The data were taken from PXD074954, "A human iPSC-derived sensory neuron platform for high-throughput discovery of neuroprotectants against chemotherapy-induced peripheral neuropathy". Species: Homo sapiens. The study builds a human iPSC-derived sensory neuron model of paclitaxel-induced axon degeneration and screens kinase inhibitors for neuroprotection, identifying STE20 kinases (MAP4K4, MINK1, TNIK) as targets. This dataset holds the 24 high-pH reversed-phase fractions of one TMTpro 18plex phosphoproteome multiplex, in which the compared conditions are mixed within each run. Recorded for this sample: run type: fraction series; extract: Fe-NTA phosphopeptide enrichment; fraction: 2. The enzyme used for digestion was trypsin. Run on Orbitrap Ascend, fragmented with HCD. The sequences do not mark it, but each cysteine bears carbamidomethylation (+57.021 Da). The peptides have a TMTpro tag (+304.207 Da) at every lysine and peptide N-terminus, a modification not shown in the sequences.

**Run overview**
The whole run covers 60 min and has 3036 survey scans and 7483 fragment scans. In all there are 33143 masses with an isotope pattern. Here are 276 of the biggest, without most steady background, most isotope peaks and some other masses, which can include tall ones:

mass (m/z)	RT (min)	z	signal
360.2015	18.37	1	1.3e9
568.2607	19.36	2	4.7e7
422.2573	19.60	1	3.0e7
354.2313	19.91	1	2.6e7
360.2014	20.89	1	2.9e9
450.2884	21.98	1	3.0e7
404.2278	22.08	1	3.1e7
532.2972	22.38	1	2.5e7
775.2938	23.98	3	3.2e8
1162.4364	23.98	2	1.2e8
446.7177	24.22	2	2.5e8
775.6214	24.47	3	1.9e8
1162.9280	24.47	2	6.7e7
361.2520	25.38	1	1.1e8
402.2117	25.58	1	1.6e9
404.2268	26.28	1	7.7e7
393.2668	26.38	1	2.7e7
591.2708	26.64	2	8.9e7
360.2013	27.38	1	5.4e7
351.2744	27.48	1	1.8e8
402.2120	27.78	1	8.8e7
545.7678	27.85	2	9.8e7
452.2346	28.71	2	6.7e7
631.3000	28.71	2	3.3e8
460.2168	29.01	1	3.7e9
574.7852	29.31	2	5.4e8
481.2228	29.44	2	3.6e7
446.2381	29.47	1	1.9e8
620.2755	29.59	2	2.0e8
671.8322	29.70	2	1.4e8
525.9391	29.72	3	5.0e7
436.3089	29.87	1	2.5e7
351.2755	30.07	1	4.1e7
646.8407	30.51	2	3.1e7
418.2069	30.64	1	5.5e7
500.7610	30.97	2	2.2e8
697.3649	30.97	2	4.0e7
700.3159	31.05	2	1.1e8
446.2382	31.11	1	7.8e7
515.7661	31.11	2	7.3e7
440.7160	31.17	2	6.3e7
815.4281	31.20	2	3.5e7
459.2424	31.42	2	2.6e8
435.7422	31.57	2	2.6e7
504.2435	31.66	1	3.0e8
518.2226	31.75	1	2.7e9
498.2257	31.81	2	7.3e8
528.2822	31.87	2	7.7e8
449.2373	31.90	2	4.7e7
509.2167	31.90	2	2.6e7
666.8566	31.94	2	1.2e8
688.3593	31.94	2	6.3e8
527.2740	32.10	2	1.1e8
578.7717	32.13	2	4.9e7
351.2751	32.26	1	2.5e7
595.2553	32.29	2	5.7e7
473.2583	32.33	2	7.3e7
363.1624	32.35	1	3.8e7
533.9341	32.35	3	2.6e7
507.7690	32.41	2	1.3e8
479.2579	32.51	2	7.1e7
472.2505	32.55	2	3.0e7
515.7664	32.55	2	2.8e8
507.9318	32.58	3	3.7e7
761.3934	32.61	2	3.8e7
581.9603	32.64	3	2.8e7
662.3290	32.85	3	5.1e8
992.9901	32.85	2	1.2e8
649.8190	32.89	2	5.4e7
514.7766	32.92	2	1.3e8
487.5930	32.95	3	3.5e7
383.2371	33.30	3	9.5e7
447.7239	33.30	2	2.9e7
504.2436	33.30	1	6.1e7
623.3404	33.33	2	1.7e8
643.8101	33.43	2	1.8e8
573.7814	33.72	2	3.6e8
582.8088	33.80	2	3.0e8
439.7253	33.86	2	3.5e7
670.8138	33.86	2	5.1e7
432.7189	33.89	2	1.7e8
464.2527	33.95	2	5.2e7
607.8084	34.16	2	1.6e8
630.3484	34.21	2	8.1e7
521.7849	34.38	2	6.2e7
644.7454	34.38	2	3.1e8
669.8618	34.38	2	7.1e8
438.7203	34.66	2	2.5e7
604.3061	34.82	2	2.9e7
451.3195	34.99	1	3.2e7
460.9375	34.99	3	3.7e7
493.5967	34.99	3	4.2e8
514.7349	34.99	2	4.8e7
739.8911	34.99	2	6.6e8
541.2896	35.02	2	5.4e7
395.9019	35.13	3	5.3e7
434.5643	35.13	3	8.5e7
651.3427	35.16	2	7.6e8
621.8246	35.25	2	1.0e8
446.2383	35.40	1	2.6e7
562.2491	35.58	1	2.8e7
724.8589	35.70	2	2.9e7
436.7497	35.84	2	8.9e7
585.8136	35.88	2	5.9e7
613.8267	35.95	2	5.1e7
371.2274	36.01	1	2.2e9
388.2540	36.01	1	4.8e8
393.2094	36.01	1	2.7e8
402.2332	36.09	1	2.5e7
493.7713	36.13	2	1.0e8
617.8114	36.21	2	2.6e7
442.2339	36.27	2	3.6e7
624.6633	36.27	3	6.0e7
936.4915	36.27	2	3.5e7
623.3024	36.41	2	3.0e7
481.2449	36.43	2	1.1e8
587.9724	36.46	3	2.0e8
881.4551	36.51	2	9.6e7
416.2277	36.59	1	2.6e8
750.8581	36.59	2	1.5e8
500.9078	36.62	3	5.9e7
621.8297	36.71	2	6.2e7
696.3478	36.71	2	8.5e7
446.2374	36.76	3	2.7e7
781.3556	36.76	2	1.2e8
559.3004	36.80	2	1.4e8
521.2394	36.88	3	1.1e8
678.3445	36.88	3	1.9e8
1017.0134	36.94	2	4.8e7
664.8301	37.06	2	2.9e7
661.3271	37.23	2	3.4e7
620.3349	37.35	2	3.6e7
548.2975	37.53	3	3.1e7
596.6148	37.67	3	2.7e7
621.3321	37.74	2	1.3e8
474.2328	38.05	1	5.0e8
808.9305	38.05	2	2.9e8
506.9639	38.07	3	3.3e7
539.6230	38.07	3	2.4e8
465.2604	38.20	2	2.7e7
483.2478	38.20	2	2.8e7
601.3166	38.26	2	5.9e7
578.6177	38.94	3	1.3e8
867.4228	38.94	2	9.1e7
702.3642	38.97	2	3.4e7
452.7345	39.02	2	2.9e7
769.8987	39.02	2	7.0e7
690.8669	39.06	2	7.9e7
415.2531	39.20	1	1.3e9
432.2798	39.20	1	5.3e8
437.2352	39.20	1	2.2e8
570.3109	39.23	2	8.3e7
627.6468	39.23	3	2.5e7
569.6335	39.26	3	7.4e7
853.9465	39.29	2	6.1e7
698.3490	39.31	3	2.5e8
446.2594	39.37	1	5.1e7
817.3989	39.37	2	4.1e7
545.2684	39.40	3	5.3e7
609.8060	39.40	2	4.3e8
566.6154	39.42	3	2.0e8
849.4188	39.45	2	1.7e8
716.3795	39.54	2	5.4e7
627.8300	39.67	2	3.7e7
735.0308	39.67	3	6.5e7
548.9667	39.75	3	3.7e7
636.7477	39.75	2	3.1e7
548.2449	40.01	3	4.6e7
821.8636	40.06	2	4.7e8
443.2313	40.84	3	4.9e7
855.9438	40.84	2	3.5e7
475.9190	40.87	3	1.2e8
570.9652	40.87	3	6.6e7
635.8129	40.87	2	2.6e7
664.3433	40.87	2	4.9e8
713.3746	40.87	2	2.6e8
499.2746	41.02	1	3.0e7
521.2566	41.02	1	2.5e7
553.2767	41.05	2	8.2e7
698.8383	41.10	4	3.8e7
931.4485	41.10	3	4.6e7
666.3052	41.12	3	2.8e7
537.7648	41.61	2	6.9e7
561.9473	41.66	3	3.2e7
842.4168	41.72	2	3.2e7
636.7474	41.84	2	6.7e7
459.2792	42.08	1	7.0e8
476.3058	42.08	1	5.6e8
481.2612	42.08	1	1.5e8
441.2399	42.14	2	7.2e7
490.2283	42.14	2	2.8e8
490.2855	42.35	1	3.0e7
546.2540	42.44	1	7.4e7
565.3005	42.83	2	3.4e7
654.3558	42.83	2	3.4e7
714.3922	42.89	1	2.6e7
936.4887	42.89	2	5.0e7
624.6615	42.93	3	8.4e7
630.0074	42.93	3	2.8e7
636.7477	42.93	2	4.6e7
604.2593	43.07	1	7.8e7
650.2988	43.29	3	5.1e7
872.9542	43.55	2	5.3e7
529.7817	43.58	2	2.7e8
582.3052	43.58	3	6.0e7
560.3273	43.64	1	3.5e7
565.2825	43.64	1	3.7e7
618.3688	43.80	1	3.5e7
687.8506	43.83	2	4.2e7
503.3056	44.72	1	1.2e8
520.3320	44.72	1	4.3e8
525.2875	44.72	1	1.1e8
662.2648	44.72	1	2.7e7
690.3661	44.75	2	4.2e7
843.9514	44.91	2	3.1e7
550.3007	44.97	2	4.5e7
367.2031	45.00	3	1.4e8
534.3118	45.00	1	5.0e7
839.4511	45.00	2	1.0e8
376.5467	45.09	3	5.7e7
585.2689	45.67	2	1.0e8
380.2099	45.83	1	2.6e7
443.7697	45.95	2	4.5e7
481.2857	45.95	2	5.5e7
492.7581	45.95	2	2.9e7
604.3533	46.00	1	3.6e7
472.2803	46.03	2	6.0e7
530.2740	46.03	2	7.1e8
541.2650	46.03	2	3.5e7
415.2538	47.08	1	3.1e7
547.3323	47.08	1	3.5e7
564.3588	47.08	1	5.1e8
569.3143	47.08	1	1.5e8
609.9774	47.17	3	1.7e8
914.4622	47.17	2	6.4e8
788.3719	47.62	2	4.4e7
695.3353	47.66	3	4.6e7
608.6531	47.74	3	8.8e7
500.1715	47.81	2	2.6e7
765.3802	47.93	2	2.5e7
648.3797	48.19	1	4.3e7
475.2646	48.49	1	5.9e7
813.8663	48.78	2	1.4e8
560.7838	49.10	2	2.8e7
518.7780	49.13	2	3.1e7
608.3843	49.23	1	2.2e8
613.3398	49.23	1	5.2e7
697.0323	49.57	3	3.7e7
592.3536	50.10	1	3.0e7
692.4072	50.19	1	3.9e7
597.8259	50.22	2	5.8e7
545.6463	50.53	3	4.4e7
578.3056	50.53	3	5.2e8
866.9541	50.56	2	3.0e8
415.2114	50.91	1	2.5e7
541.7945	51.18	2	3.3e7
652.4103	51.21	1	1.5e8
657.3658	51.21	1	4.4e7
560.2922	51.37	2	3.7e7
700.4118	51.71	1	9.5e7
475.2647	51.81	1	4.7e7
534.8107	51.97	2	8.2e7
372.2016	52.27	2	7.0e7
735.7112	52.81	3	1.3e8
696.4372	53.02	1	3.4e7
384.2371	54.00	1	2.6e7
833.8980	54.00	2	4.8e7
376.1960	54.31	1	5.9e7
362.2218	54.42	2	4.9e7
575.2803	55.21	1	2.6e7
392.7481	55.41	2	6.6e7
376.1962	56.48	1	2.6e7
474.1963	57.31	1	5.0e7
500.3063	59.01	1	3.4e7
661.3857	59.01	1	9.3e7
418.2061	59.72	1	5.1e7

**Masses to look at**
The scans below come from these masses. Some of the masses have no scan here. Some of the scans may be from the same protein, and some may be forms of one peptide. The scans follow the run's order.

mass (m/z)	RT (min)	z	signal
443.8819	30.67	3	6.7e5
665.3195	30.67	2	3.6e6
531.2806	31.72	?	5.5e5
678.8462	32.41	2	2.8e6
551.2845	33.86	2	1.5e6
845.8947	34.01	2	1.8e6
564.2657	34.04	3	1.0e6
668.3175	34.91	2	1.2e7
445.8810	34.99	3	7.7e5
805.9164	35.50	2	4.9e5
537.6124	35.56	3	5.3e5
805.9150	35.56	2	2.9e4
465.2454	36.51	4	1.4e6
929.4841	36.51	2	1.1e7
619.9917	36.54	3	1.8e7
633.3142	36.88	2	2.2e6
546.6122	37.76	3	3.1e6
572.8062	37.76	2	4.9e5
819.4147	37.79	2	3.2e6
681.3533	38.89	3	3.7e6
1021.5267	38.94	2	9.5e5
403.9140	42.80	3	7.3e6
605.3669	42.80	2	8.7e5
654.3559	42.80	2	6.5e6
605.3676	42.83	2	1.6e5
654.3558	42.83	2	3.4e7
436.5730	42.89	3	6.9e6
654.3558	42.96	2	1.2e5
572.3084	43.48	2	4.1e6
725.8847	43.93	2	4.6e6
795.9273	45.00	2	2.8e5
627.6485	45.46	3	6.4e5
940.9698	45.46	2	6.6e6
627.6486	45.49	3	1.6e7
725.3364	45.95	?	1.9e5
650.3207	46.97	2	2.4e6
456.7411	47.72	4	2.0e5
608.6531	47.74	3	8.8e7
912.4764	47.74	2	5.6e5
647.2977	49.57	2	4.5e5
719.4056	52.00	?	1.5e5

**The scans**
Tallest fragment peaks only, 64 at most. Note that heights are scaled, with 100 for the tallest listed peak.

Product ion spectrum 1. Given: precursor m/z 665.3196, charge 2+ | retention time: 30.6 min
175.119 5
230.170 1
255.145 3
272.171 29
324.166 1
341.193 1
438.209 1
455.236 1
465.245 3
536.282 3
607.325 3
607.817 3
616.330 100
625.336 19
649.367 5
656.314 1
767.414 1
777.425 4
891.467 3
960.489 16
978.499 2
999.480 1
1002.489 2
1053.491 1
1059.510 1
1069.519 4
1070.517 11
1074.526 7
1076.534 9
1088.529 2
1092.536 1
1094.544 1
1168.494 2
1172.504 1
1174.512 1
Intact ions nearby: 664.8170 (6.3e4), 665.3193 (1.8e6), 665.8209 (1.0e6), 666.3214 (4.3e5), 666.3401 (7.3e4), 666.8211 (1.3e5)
Leading candidate: CALQNS[Phospho]PR (confidence 0.99)
Source protein: Terminal uridylyltransferase 4 (TUT4, Q5TAX3)
Fragment assignments:
175.12 y1
255.15 y2-NH3
272.17 y2
341.19 y3-H3PO4
455.24 y4-H3PO4
465.25 b1
536.28 b2
616.33 parent-H3PO4^2+
649.37 b3
656.31 parent-H2O^2+
767.41 y7-H3PO4
777.43 b4
891.47 b5
960.49 b6-H3PO4

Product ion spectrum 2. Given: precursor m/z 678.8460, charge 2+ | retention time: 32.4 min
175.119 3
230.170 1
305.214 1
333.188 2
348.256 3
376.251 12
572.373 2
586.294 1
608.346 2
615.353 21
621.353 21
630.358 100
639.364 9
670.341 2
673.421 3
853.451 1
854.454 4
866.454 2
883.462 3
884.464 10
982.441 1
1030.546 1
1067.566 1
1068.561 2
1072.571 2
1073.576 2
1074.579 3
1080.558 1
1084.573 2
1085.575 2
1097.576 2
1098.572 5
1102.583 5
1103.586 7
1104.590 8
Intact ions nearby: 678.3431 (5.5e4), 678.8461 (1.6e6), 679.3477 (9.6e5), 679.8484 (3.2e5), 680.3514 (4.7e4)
Leading candidate: APVTPSS[Phospho]ASR (confidence 0.50) / APVTPS[Phospho]SASR (confidence 0.35)
These differ only in where the modification sits.
Source protein: Disco-interacting protein 2 homolog C (DIP2C, Q9Y2E4)
Fragment assignments for the first candidate:
175.12 y1
305.21 whole tag
333.19 y3
348.26 a1
376.25 b1
572.37 b3
586.29 y6-H3PO4
673.42 b4
883.46 y9-H3PO4

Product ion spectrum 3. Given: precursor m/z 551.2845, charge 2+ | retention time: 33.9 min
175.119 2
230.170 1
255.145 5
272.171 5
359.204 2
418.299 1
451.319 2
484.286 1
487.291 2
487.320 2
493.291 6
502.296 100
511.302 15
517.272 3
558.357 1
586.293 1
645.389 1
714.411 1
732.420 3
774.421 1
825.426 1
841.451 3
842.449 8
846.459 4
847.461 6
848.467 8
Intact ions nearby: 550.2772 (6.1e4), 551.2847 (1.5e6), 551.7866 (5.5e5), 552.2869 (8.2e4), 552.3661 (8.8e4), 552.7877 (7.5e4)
Leading candidate: IS[Phospho]ASSPR (confidence 0.80) / LS[Phospho]ASSPR (confidence 0.20)
These differ only by I and L, which have the same mass.
Source protein: Arf-GAP with GTPase, ANK repeat and PH domain-containing protein 2 (AGAP2, Q99490) (or a close relative)
Fragment assignments for the first candidate:
175.12 y1
255.15 y2-NH3
272.17 y2
359.20 y3
418.30 b1
487.32 b2-H3PO4
502.30 parent-H3PO4^2+
517.27 y5
558.36 b3-H3PO4
586.29 y6-H3PO4
645.39 b4-H3PO4
732.42 b5-H3PO4

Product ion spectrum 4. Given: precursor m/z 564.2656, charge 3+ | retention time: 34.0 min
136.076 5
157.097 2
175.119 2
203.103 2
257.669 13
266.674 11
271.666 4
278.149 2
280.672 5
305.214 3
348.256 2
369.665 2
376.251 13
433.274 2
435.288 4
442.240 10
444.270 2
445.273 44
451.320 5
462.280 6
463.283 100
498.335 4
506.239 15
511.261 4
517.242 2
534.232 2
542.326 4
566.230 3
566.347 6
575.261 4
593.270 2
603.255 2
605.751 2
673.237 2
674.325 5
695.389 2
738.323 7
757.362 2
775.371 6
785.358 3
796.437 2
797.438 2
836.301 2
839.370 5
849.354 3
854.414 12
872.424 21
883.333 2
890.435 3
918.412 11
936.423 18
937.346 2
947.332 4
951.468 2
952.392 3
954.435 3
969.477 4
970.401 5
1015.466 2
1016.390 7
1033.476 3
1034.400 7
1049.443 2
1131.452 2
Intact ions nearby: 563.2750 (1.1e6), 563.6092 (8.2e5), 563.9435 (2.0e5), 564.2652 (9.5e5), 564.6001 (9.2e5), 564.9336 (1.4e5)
Leading candidate: ASPPPTYS[Phospho]PSM[Oxidation]R (confidence 0.99)
Source protein: Protein tweety homolog 2 (TTYH2, Q9BSA4)
Fragment assignments:
136.08 immonium Y
175.12 y1
305.21 whole tag
348.26 a1
369.67 y6-H3PO4^2+
376.25 b1
435.29 a2
442.24 y4-CH4SO
445.27 b2-H2O
463.28 b2
506.24 y4
517.24 y9-H3PO4^2+
534.23 y9-CH4SO^2+
542.33 b3-H2O
566.23 y9^2+
575.26 y5-H3PO4
605.75 y10-H2O^2+
673.24 y5
738.32 y6-H3PO4
836.30 y6
839.37 y7-H3PO4
936.42 y8-H3PO4
937.35 y7
970.40 y8-CH4SO
1016.39 y8-H2O
1033.48 y9-H3PO4
1034.40 y8
1131.45 y9

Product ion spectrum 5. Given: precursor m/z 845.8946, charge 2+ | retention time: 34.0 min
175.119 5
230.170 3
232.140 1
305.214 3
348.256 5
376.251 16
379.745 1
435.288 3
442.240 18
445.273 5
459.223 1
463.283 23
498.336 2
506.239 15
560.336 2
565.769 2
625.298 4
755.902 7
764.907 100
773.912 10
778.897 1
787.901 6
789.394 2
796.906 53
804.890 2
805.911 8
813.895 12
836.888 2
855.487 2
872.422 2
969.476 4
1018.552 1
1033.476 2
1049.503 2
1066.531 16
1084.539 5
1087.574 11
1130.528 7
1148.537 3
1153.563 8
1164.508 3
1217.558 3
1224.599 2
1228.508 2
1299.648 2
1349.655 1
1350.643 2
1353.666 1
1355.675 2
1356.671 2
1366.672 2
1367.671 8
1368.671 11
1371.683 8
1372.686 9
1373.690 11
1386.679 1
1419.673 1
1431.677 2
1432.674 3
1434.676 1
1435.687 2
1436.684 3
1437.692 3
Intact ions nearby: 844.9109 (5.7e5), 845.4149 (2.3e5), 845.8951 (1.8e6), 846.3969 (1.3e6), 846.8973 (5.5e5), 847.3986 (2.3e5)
Same neutral mass as scan 4, at another charge and at about the same time. Recurring here: that scan's b1, b2, y1 and y4.
Leading candidate: ASPPPTYS[Phospho]PSM[Oxidation]R (confidence 0.99)
Source protein: Protein tweety homolog 2 (TTYH2, Q9BSA4)
Fragment assignments:
175.12 y1
305.21 whole tag
348.26 a1
376.25 b1
435.29 a2
442.24 y4-CH4SO
445.27 b2-H2O
459.22 int PPTY
463.28 b2
506.24 y4
560.34 b3
565.77 y10-H3PO4^2+
796.91 parent-H3PO4^2+
813.90 parent-CH4SO^2+
836.89 parent-H2O^2+
855.49 b6
1018.55 b7
1033.48 y9-H3PO4
1087.57 b8-H3PO4
1130.53 y10-H3PO4
1164.51 y10-CH4SO
1217.56 y11-H3PO4
1228.51 y10

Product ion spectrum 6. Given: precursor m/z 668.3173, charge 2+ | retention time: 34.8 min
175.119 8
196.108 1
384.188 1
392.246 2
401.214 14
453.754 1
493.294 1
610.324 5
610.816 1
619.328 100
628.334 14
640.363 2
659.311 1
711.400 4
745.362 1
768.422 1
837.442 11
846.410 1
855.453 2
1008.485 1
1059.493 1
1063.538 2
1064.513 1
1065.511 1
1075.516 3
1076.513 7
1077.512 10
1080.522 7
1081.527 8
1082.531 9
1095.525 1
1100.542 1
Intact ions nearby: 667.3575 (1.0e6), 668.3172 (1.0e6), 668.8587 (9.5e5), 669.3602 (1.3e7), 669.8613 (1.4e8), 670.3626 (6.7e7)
Leading candidate: STFAGS[Phospho]PER (confidence 0.99)
Source protein: CWF19-like protein 2 (CWF19L2, Q2TBE0)
Fragment assignments:
175.12 y1
384.19 y3-NH3
392.25 b1
401.21 y3
493.29 b2
619.33 parent-H3PO4^2+
640.36 b3
659.31 parent-H2O^2+
711.40 b4
745.36 y7-H3PO4
768.42 b5
837.44 b6-H3PO4
846.41 y8-H3PO4
1063.54 b8-H3PO4

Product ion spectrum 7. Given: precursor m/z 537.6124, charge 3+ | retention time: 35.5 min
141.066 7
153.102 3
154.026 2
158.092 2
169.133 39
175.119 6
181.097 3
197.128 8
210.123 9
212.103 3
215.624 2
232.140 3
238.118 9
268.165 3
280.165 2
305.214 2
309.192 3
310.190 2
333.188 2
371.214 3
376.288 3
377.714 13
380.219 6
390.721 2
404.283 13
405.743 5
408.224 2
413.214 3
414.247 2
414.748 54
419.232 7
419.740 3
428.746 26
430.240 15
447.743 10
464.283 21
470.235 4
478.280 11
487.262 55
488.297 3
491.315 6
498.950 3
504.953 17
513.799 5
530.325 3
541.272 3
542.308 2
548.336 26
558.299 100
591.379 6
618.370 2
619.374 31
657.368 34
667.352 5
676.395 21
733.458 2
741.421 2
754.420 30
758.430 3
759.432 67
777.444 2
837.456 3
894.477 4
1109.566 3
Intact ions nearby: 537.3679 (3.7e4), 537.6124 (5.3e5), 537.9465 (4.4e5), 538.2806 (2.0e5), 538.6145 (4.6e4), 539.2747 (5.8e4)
Leading candidate: VSGAGT[Phospho]PVAGPTGR (confidence 0.99)
Source protein: SNARE-associated protein Snapin (SNAPIN, O95295)
Fragment assignments:
158.09 y1-NH3
169.13 int PV-CO
175.12 y1
197.13 int PV
215.62 y4^2+
232.14 y2
268.17 int PVA
305.21 whole tag
333.19 y3
376.29 a1
377.71 y8^2+
404.28 b1
413.21 y4-NH3
419.23 y9-H3PO4^2+
430.24 y4
447.74 y10-H3PO4^2+
470.24 y5-NH3
487.26 y5
491.32 b2
504.95 parent-H3PO4^3+
530.33 b3-H2O
541.27 y6-NH3
548.34 b3
558.30 y6
591.38 a4
619.37 b4
657.37 y7
676.40 b5
754.42 y8
759.43 b6-H3PO4
837.46 y9-H3PO4
894.48 y10-H3PO4
1109.57 y13-H3PO4

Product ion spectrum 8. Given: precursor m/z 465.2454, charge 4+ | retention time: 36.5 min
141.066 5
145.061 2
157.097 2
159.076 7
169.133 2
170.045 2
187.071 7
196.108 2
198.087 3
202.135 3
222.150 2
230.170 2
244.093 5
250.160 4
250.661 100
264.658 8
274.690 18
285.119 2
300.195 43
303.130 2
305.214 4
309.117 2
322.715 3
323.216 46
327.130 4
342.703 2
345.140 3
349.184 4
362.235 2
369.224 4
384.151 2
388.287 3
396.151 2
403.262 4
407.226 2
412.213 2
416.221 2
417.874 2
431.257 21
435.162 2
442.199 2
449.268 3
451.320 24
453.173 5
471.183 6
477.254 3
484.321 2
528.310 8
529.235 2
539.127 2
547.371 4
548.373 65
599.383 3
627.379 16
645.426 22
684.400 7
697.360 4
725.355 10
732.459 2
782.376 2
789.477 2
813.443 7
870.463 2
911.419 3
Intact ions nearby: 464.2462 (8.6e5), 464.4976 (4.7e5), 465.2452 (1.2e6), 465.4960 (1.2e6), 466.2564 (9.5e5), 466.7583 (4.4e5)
Leading candidate: GS[Phospho]PVGEGTGSPPK (confidence 0.99)
Source protein: Alpha-adducin (ADD1, P35611)
Fragment assignments:
141.07 int GT-H2O
145.06 int GS
157.10 int VG
159.08 int GT
187.07 int GE
244.09 int GEG
274.69 y2^2+
303.13 int GTGS
305.21 whole tag
323.22 y3^2+
345.14 int GEGT
362.24 b1
431.26 b2-H3PO4
451.32 y1
528.31 b3-H3PO4
529.24 b2
548.37 y2
627.38 b4-H3PO4
645.43 y3
684.40 b5-H3PO4
697.36 a4
725.36 b4
732.46 y4
782.38 b5
789.48 y5
813.44 b6-H3PO4
870.46 b7-H3PO4
911.42 b6

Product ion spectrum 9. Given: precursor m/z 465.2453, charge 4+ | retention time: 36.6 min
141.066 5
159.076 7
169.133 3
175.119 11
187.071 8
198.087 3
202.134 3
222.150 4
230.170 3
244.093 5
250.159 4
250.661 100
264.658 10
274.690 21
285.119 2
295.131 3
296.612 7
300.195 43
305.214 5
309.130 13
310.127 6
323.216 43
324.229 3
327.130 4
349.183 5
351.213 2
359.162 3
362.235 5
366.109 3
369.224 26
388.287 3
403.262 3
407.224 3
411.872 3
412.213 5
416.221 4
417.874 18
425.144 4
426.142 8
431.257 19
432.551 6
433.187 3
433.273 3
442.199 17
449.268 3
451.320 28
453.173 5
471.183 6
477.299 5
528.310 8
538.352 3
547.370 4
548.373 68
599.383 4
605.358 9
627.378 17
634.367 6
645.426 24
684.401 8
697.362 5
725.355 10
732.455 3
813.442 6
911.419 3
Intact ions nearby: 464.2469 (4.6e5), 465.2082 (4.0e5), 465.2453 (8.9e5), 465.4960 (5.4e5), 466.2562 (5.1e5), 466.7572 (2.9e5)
The same precursor as scan 8 and at about the same time. Recurring here: scan 8's b4, b6, y1, y2, y2^2+, y3, y3^2+ and y4.
Leading candidate: GS[Phospho]PVGEGTGSPPK (confidence 0.99)
Source protein: Alpha-adducin (ADD1, P35611)
Fragment assignments:
244.09 int GEG
274.69 y2^2+
305.21 whole tag
323.22 y3^2+
362.24 b1
431.26 b2-H3PO4
451.32 y1
528.31 b3-H3PO4
548.37 y2
627.38 b4-H3PO4
645.43 y3
684.40 b5-H3PO4
697.36 a4
725.36 b4
732.46 y4
813.44 b6-H3PO4
911.42 b6

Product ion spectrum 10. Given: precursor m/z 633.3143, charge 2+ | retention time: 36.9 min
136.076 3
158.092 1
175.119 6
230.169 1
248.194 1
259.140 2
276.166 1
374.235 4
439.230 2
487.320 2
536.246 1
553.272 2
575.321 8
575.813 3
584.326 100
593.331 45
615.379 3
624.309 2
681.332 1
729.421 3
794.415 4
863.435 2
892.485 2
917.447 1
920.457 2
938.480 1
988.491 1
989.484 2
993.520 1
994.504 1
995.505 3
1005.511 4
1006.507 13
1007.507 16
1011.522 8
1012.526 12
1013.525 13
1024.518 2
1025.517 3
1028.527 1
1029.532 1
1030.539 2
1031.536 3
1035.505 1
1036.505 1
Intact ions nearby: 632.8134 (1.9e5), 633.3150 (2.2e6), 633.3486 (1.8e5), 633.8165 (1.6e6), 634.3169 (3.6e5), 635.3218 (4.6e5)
Leading candidate: S[Phospho]LQNYTR (confidence 0.99)
Source protein: Histone acetyltransferase KAT6B (KAT6B, Q8WYB5)
Fragment assignments:
136.08 immonium Y
158.09 y1-NH3
175.12 y1
259.14 y2-NH3
276.17 y2
439.23 y3
487.32 b2-H3PO4
536.25 y4-NH3
553.27 y4
584.33 parent-H3PO4^2+
615.38 b3-H3PO4
624.31 parent-H2O^2+
681.33 y5
729.42 b4-H3PO4
794.42 y6
892.49 b5-H3PO4

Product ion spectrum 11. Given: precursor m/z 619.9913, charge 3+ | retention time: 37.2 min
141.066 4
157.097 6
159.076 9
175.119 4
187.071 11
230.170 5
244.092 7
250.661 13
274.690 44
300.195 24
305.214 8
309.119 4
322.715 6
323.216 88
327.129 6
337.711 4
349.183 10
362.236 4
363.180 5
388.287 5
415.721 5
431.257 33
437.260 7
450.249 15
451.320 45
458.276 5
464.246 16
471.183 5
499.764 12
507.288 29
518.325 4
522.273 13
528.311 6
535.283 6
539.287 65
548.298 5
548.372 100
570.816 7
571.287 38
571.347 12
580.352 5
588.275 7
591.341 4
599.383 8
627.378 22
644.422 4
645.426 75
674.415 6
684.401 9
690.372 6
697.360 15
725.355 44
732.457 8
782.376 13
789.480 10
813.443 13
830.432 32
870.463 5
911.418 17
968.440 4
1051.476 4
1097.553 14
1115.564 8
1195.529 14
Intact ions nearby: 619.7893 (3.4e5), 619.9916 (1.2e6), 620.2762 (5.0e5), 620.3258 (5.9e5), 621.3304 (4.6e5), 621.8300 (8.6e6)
Same neutral mass as scan 9, at another charge. Shared peaks include scan 9's b4, b6, y1, y2, y2^2+, y3, y3^2+ and y4.
Leading candidate: GS[Phospho]PVGEGTGSPPK (confidence 0.99)
Source protein: Alpha-adducin (ADD1, P35611)
Fragment assignments:
141.07 int GT-H2O
157.10 int VG
159.08 int GT
187.07 int GE
244.09 int GEG
274.69 y2^2+
305.21 whole tag
323.22 y3^2+
362.24 b1
431.26 b2-H3PO4
451.32 y1
528.31 b3-H3PO4
548.37 y2
627.38 b4-H3PO4
645.43 y3
684.40 b5-H3PO4
697.36 a4
725.36 b4
732.46 y4
782.38 b5
789.48 y5
813.44 b6-H3PO4
870.46 b7-H3PO4
911.42 b6
968.44 b7
1051.48 b8-H2O
1115.56 b10-H3PO4
1195.53 b10-H2O

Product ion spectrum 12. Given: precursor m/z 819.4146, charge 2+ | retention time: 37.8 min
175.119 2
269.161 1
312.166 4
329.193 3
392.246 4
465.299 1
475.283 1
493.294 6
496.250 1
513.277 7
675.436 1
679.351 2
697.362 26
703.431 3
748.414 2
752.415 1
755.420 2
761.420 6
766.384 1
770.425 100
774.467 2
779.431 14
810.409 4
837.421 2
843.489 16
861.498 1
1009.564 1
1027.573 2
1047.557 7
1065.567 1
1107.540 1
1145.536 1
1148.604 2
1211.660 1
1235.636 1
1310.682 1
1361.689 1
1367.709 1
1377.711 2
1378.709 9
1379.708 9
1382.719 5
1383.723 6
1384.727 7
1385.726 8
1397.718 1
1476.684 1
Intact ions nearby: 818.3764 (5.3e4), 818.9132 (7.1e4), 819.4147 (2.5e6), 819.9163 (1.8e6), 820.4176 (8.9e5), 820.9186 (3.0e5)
Leading candidate: STPLAS[Phospho]PSPSPGR (confidence 0.90) / STPLASPS[Phospho]PSPGR (confidence 0.10)
These differ only in where the modification sits.
Source protein: Protein ELYS (AHCTF1, Q8WYP5)
Fragment assignments for the first candidate:
175.12 y1
312.17 y3-NH3
329.19 y3
392.25 b1
465.30 a2
475.28 b2-H2O
493.29 b2
496.25 y5-NH3
513.28 y5
675.44 a4
679.35 y7-H2O
697.36 y7
703.43 b4
766.38 y8-H3PO4
770.43 parent-H3PO4^2+
774.47 b5
810.41 parent-H2O^2+
837.42 y9-H3PO4
843.49 b6-H3PO4
1027.57 b8-H3PO4
1047.56 y11-H3PO4
1107.54 b8-H2O
1145.54 y11
1148.60 y12-H3PO4
1211.66 b10-H3PO4

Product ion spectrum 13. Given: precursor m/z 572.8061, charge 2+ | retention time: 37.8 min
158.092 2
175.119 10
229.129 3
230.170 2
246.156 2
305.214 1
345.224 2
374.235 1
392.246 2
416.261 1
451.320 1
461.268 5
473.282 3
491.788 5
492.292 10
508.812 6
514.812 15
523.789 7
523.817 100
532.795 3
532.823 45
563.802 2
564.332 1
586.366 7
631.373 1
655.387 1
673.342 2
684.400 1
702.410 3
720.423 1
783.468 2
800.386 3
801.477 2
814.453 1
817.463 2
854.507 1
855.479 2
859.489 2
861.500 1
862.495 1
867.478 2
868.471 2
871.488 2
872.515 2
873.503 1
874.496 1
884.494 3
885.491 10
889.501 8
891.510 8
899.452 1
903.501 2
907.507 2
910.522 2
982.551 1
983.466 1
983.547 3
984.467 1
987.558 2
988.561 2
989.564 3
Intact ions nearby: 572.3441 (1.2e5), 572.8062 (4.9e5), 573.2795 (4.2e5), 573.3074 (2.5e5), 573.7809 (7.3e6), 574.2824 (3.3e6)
Leading candidate: SS[Phospho]LGAVAR (confidence 0.95)
Source protein: G-protein coupled receptor-associated sorting protein 2 (GPRASP2, Q96D09)
Fragment assignments:
158.09 y1-NH3
175.12 y1
229.13 y2-NH3
246.16 y2
305.21 whole tag
345.22 y3
392.25 b1
416.26 y4
461.27 b2-H3PO4
473.28 y5
523.82 parent-H3PO4^2+
563.80 parent-H2O^2+
586.37 y6
631.37 b4-H3PO4
655.39 y7-H3PO4
702.41 b5-H3PO4
800.39 b5
801.48 b6-H3PO4
872.52 b7-H3PO4
899.45 b6

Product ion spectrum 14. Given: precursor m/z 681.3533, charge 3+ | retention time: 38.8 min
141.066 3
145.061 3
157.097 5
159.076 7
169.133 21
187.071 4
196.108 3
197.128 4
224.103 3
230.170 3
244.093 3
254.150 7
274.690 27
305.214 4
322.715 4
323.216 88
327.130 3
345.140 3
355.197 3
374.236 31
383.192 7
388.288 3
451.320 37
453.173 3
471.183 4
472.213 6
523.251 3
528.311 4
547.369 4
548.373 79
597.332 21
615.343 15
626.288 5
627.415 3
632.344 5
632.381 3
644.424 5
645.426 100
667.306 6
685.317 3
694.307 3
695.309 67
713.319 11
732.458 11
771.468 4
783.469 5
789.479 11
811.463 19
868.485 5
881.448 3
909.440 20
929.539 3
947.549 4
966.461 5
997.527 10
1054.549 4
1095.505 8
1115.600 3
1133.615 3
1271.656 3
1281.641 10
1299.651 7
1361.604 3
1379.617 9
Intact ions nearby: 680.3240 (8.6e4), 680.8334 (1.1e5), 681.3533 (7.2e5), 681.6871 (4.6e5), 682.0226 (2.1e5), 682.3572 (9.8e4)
Against scan 8, this peptide measures about 184.09 Da heavier. Recurring here: that scan's y1, y2, y2^2+, y3, y3^2+, y4 and y5. Shifted by that mass: that scan's b2 to 713.32 (b4 here), b4 to 909.44 (b6 here), b5 to 966.46 (b7 here), b6 to 1095.51 (b8 here).
Leading candidate: S[Phospho]PGSPVGEGTGSPPK (confidence 0.99)
Source protein: Alpha-adducin (ADD1, P35611)
Fragment assignments:
141.07 int GT-H2O
145.06 int GS
157.10 int VG
159.08 int GT
169.13 int PV-CO
187.07 int GE
197.13 int PV
244.09 int GEG
254.15 int PVG
274.69 y2^2+
305.21 whole tag
323.22 y3^2+
345.14 int GEGT
383.19 int PVGE
451.32 y1
472.21 b1
528.31 b3-H3PO4
548.37 y2
615.34 b4-H3PO4
626.29 b3
627.42 y3-H2O
645.43 y3
695.31 b4-H2O
713.32 b4
732.46 y4
771.47 y5-H2O
789.48 y5
811.46 b6-H3PO4
868.49 b7-H3PO4
881.45 a6
909.44 b6
929.54 y7-H2O
947.55 y7
966.46 b7
997.53 b8-H3PO4
1054.55 b9-H3PO4
1095.51 b8
1115.60 y9-H2O
1133.62 y9
1299.65 b12-H3PO4
1379.62 b12-H2O

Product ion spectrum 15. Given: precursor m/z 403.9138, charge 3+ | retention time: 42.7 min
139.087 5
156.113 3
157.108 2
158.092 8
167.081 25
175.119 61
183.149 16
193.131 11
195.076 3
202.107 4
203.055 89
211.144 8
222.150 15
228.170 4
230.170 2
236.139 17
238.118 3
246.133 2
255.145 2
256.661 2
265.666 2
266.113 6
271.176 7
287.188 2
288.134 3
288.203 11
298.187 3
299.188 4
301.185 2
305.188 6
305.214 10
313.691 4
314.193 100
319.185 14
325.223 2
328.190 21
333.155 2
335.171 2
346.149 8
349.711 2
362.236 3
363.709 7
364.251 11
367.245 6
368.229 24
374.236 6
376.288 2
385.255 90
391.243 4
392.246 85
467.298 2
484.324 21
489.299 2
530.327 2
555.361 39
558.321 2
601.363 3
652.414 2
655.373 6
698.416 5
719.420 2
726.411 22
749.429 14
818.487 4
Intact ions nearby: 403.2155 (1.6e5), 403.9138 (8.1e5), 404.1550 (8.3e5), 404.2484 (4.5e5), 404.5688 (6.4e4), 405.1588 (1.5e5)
Leading candidate: SPS[Dehydrated]PAVPLR (confidence 0.90)
Source protein: Nuclear factor related to kappa-B-binding protein (NFRKB, Q6P4R8)
Fragment assignments:
139.09 int PS[Dehydrated]-CO
157.11 y1-H2O
158.09 y1-NH3
167.08 int PS[Dehydrated]
175.12 y1
183.15 int PL-CO
193.13 y3^2+
211.14 int PL
238.12 int S[Dehydrated]PA
271.18 y2-NH3
288.20 y2
305.21 whole tag
335.17 int PS[Dehydrated]PA
364.25 a1
367.25 y3-H2O
368.23 y3-NH3
385.26 y3
392.25 b1
467.30 y4-NH3
484.32 y4
489.30 b2
530.33 a3
555.36 y5
558.32 b3
652.41 y6
655.37 b4
698.42 a5
726.41 b5
818.49 y8

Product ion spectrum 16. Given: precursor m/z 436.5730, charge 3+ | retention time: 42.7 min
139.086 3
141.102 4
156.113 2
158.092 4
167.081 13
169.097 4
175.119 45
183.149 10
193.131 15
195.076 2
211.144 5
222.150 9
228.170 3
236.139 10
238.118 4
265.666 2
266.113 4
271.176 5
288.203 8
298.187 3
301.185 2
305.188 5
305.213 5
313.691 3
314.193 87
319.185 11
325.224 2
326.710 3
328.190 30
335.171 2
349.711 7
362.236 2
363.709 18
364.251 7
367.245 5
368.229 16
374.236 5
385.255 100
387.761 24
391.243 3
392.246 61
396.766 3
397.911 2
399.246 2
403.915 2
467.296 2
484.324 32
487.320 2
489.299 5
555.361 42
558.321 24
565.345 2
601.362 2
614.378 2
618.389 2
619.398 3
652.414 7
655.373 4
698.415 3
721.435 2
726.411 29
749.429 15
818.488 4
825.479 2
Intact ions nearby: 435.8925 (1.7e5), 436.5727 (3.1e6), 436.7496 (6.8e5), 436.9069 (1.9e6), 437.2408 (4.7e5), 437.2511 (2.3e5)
Compared with scan 15, the neutral mass is about 97.98 Da heavier. Shared peaks include that scan's b2, y1, y2, y3, y3^2+, y4, y5 and y6.
Leading candidate: SPS[Phospho]PAVPLR (confidence 0.98)
Source protein: Nuclear factor related to kappa-B-binding protein (NFRKB, Q6P4R8)
Fragment assignments:
141.10 int PA-CO
158.09 y1-NH3
169.10 int PA
175.12 y1
183.15 int PL-CO
193.13 y3^2+
211.14 int PL
271.18 y2-NH3
288.20 y2
305.21 whole tag
326.71 y6^2+
364.25 a1
367.25 y3-H2O
368.23 y3-NH3
385.26 y3
392.25 b1
403.92 parent-H3PO4^3+
467.30 y4-NH3
484.32 y4
489.30 b2
555.36 y5
558.32 b3-H3PO4
652.41 y6
655.37 b4-H3PO4
721.44 y7-H3PO4
726.41 b5-H3PO4
818.49 y8-H3PO4
825.48 b6-H3PO4

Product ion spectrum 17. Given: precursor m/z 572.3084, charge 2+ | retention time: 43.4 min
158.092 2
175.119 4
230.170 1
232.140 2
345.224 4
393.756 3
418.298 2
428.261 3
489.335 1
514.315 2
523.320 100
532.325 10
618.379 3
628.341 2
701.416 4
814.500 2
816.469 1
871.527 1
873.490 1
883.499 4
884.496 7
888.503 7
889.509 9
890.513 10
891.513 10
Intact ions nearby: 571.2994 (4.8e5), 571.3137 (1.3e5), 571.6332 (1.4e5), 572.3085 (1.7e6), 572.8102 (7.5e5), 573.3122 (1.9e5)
Leading candidate: LAET[Phospho]LGR (confidence 0.95)
Source protein: LIM and senescent cell antigen-like-containing domain protein 1 (LIMS1, P48059)
Fragment assignments:
158.09 y1-NH3
175.12 y1
232.14 y2
345.22 y3
418.30 b1
428.26 y4-H3PO4
489.34 b2
523.32 parent-H3PO4^2+
618.38 b3
628.34 y6-H3PO4
701.42 b4-H3PO4
814.50 b5-H3PO4
871.53 b6-H3PO4

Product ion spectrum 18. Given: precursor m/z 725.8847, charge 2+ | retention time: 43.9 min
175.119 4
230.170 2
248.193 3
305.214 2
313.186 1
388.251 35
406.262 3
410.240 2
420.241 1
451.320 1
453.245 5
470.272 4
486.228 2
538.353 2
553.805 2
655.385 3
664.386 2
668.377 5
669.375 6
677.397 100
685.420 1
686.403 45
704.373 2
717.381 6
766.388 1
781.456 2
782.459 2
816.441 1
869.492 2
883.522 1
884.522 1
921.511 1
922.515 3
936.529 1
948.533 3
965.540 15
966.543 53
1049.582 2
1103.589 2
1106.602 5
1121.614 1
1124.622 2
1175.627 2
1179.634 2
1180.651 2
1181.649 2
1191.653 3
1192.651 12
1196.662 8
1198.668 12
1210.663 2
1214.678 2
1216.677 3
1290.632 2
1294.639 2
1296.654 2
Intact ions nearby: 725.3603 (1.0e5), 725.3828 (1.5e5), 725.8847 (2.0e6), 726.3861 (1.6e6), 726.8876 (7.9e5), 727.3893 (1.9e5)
Leading candidate: T[Phospho]PSLPTPPTR (confidence 0.90)
Source protein: Microtubule-associated protein tau (MAPT, P10636)
Fragment assignments:
175.12 y1
305.21 whole tag
453.25 y4-NH3
470.27 y4
486.23 b1
668.38 y6
685.42 b4-H3PO4
781.46 y7
883.52 b6-H3PO4
965.54 y9

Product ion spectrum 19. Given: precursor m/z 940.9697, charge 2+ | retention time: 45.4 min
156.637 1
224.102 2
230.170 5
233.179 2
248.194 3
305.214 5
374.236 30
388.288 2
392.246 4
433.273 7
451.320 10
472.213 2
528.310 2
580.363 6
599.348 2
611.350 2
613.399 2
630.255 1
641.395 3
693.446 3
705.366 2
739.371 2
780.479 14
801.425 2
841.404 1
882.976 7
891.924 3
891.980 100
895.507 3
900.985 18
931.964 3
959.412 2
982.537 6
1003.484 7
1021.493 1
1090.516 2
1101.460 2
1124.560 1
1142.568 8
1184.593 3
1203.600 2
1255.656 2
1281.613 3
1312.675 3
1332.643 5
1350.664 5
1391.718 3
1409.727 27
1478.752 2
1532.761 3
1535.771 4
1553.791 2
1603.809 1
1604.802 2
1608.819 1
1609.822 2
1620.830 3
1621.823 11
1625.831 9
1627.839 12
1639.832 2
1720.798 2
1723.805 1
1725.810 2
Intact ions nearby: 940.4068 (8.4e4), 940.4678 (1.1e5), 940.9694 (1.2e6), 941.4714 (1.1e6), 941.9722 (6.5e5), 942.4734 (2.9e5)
Leading candidate: S[Phospho]PGLCSDSLEK (confidence 0.99)
Source protein: Zinc finger protein 318 (ZNF318, Q5VUA4)
Fragment assignments:
305.21 whole tag
451.32 y1
472.21 b1
528.31 b3-H3PO4
580.36 y2
630.26 int PGLCSD
641.40 b4-H3PO4
693.45 y3
705.37 y10^2+
739.37 b4
780.48 y4
801.43 b5-H3PO4
891.98 parent-H3PO4^2+
895.51 y5
931.96 parent-H2O^2+
982.54 y6
1003.48 b7-H3PO4
1090.52 b8-H3PO4
1101.46 b7
1124.56 y7-H2O
1142.57 y7
1203.60 b9-H3PO4
1255.66 y8
1312.68 y9
1332.64 b10-H3PO4
1391.72 y10-H2O
1409.73 y10

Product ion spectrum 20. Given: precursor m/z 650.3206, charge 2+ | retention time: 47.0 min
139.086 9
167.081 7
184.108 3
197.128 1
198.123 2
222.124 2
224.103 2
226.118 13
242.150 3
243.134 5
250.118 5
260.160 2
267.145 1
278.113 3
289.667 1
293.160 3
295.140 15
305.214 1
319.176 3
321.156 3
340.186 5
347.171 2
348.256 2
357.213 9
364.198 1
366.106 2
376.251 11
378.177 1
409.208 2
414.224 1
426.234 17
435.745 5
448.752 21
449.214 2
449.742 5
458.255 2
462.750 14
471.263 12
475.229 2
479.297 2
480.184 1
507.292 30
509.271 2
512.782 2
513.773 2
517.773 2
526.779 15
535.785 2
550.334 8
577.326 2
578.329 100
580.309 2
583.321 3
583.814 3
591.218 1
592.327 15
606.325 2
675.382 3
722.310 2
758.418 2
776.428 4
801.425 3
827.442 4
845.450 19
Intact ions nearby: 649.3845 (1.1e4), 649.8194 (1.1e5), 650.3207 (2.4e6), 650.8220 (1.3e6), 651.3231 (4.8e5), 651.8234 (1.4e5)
Leading candidate: AMAPTS[Phospho]PQI (confidence 0.99)
Source protein: Large ribosomal subunit protein bL9m (MRPL9, Q9BYD2)
Fragment assignments:
198.12 int PQ-CO
226.12 int PQ
242.15 y2-H2O
243.13 y2-NH3
260.16 y2
305.21 whole tag
340.19 y3-NH3
348.26 a1
357.21 y3
366.11 int PTS[Phospho]
376.25 b1
426.23 y4-H3PO4
479.30 a2
507.29 b2
550.33 a3
578.33 b3
591.22 int PTS[Phospho]PQ
675.38 b4
722.31 y6
758.42 b5-H2O
776.43 b5
845.45 b6-H3PO4

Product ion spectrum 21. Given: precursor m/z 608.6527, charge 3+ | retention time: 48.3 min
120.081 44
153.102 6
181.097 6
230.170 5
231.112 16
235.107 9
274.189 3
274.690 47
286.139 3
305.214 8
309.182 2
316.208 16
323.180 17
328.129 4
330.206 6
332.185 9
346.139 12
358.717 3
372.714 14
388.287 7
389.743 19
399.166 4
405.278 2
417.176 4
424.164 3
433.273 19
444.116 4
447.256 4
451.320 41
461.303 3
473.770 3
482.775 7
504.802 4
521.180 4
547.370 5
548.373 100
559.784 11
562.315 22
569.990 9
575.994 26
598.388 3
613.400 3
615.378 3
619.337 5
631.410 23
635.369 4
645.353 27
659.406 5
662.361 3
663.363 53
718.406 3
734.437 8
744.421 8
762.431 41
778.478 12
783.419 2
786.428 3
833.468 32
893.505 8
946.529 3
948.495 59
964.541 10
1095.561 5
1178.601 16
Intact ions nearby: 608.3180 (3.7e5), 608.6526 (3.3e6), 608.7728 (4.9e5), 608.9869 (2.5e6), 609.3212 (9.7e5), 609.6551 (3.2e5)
Leading candidate: QETVADFT[Phospho]PK (confidence 0.99)
Source protein: Pre-mRNA-processing factor 40 homolog A (PRPF40A, O75400)
Fragment assignments:
120.08 immonium F
274.69 y2^2+
286.14 int VAD
305.21 whole tag
316.21 y3-H3PO4^2+
389.74 y4-H3PO4^2+
405.28 a1
433.27 b1
444.12 int DFT[Phospho]
447.26 y5-H3PO4^2+
451.32 y1
482.78 y6-H3PO4^2+
548.37 y2
562.32 b2
575.99 parent-H3PO4^3+
631.41 y3-H3PO4
635.37 a3
645.35 b3-H2O
663.36 b3
734.44 a4
744.42 b4-H2O
762.43 b4
778.48 y4-H3PO4
833.47 b5
893.51 y5-H3PO4
948.50 b6
964.54 y6-H3PO4
1095.56 b7
1178.60 b8-H3PO4

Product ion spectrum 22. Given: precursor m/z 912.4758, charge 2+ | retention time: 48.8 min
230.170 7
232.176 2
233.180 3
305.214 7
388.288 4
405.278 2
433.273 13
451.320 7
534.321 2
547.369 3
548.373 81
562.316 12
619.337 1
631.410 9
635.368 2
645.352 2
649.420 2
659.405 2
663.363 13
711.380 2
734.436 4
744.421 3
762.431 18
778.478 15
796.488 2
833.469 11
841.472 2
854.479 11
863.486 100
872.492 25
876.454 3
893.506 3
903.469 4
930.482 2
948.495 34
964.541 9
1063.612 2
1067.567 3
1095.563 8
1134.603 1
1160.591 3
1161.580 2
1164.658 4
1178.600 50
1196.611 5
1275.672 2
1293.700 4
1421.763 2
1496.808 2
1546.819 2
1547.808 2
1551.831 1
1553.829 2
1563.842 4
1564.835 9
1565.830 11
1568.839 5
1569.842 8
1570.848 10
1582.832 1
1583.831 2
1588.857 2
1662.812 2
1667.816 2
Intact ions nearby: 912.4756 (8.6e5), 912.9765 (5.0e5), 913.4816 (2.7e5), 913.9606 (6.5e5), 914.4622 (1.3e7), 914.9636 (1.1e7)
The same neutral mass as scan 21, at another charge. Shared peaks include scan 21's b2, b3, b4, b5, b6, b7, y1 and y2.
Leading candidate: QETVADFT[Phospho]PK (confidence 0.99)
Source protein: Pre-mRNA-processing factor 40 homolog A (PRPF40A, O75400)
Fragment assignments:
305.21 whole tag
405.28 a1
433.27 b1
451.32 y1
534.32 a2
548.37 y2
562.32 b2
631.41 y3-H3PO4
635.37 a3
645.35 b3-H2O
663.36 b3
711.38 y3-H2O
734.44 a4
744.42 b4-H2O
762.43 b4
778.48 y4-H3PO4
833.47 b5
863.49 parent-H3PO4^2+
876.45 y4
893.51 y5-H3PO4
903.47 parent-H2O^2+
930.48 b6-H2O
948.50 b6
964.54 y6-H3PO4
1063.61 y7-H3PO4
1067.57 a7
1095.56 b7
1161.58 y7
1164.66 y8-H3PO4
1178.60 b8-H3PO4
1293.70 y9-H3PO4

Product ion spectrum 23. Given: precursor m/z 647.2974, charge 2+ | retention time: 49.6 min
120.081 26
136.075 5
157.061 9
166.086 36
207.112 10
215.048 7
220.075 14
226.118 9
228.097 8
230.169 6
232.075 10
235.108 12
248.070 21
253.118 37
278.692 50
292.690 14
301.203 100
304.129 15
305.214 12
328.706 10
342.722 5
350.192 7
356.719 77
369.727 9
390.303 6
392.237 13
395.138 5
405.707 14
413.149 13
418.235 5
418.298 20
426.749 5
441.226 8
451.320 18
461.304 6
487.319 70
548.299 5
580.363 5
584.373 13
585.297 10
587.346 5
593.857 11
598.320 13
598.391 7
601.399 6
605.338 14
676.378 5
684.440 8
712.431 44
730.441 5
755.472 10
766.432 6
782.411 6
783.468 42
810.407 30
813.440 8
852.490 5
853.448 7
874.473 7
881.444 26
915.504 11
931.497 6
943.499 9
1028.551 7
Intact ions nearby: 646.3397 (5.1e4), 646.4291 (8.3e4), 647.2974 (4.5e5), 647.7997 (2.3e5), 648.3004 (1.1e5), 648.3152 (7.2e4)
Leading candidate: LS[Phospho]PQACSF (confidence 0.99)
Source protein: Zinc finger protein 318 (ZNF318, Q5VUA4)
Fragment assignments:
120.08 immonium F
166.09 y1
220.08 int CS-CO
226.12 int PQ
232.08 int AC
235.11 y2-H2O
248.07 int CS
253.12 y2
305.21 whole tag
390.30 a1
395.14 y3-H2O
413.15 y3
418.30 b1
487.32 b2-H3PO4
584.37 b3-H3PO4
585.30 b2
712.43 b4-H3PO4
782.41 a4
783.47 b5-H3PO4
810.41 b4
853.45 a5
881.44 b5
943.50 b6-H3PO4

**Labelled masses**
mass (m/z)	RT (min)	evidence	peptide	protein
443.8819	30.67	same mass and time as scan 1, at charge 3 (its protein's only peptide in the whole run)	CALQNS[Phospho]PR	TUT4 (rests on one peptide)
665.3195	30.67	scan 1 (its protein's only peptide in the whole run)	CALQNS[Phospho]PR	TUT4 (rests on one peptide)
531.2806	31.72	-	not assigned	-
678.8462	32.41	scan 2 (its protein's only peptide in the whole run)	APVTPSS[Phospho]ASR (site uncertain)	DIP2C (rests on one peptide)
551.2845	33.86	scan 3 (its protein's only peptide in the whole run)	IS[Phospho]ASSPR (I or L uncertain)	AGAP2 (or a close relative) (rests on one peptide)
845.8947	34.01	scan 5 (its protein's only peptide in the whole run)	ASPPPTYS[Phospho]PSM[Oxidation]R	TTYH2 (rests on one peptide)
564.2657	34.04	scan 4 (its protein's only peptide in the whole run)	ASPPPTYS[Phospho]PSM[Oxidation]R	TTYH2 (rests on one peptide)
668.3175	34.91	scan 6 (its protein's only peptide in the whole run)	STFAGS[Phospho]PER	CWF19L2 (rests on one peptide)
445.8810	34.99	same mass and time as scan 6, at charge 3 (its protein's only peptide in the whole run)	STFAGS[Phospho]PER	CWF19L2 (rests on one peptide)
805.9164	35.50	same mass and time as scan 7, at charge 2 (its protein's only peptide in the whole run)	VSGAGT[Phospho]PVAGPTGR	SNAPIN (rests on one peptide)
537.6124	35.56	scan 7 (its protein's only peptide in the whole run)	VSGAGT[Phospho]PVAGPTGR	SNAPIN (rests on one peptide)
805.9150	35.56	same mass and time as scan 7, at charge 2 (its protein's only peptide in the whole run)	VSGAGT[Phospho]PVAGPTGR	SNAPIN (rests on one peptide)
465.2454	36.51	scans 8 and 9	GS[Phospho]PVGEGTGSPPK	ADD1
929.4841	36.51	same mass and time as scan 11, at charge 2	GS[Phospho]PVGEGTGSPPK	ADD1
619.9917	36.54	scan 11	GS[Phospho]PVGEGTGSPPK	ADD1
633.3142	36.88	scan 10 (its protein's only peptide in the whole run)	S[Phospho]LQNYTR	KAT6B (rests on one peptide)
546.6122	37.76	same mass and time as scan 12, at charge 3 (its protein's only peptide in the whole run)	STPLAS[Phospho]PSPSPGR (site uncertain)	AHCTF1 (rests on one peptide)
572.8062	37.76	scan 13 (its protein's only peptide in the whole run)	SS[Phospho]LGAVAR	GPRASP2 (rests on one peptide)
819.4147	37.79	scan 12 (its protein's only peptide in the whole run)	STPLAS[Phospho]PSPSPGR (site uncertain)	AHCTF1 (rests on one peptide)
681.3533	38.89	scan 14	S[Phospho]PGSPVGEGTGSPPK	ADD1
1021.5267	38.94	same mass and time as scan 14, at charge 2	S[Phospho]PGSPVGEGTGSPPK	ADD1
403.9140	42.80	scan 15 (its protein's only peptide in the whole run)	SPS[Dehydrated]PAVPLR	NFRKB (rests on one peptide)
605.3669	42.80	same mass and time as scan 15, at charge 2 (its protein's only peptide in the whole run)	SPS[Dehydrated]PAVPLR	NFRKB (rests on one peptide)
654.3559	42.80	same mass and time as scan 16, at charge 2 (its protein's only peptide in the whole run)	SPS[Phospho]PAVPLR	NFRKB (rests on one peptide)
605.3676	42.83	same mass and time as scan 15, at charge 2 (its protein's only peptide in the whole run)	SPS[Dehydrated]PAVPLR	NFRKB (rests on one peptide)
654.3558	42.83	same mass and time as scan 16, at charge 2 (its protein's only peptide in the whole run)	SPS[Phospho]PAVPLR	NFRKB (rests on one peptide)
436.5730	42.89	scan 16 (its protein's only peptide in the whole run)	SPS[Phospho]PAVPLR	NFRKB (rests on one peptide)
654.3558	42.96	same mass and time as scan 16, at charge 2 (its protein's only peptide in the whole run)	SPS[Phospho]PAVPLR	NFRKB (rests on one peptide)
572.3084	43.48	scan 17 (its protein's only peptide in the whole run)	LAET[Phospho]LGR	LIMS1 (rests on one peptide)
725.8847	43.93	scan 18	T[Phospho]PSLPTPPTR	MAPT
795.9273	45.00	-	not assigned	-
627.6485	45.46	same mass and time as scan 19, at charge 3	S[Phospho]PGLCSDSLEK	ZNF318
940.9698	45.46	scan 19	S[Phospho]PGLCSDSLEK	ZNF318
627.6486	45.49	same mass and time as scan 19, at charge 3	S[Phospho]PGLCSDSLEK	ZNF318
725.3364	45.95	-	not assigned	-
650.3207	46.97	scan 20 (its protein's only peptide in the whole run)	AMAPTS[Phospho]PQI	MRPL9 (rests on one peptide)
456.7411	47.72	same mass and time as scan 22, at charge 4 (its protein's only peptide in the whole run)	QETVADFT[Phospho]PK	PRPF40A (rests on one peptide)
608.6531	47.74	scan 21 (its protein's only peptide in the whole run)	QETVADFT[Phospho]PK	PRPF40A (rests on one peptide)
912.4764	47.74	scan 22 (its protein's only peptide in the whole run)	QETVADFT[Phospho]PK	PRPF40A (rests on one peptide)
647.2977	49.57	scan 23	LS[Phospho]PQACSF	ZNF318
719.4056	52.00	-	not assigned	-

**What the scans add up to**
- Scans 8, 9, 11 and 14: 2 peptides of Alpha-adducin (ADD1, P35611). These scans cover residues 355-369 of its 737 residues.
- Scans 19 and 23: 2 peptides of Zinc finger protein 318 (ZNF318, Q5VUA4). These scans cover residues 136-146 and 1855-1862 of its 2279 residues.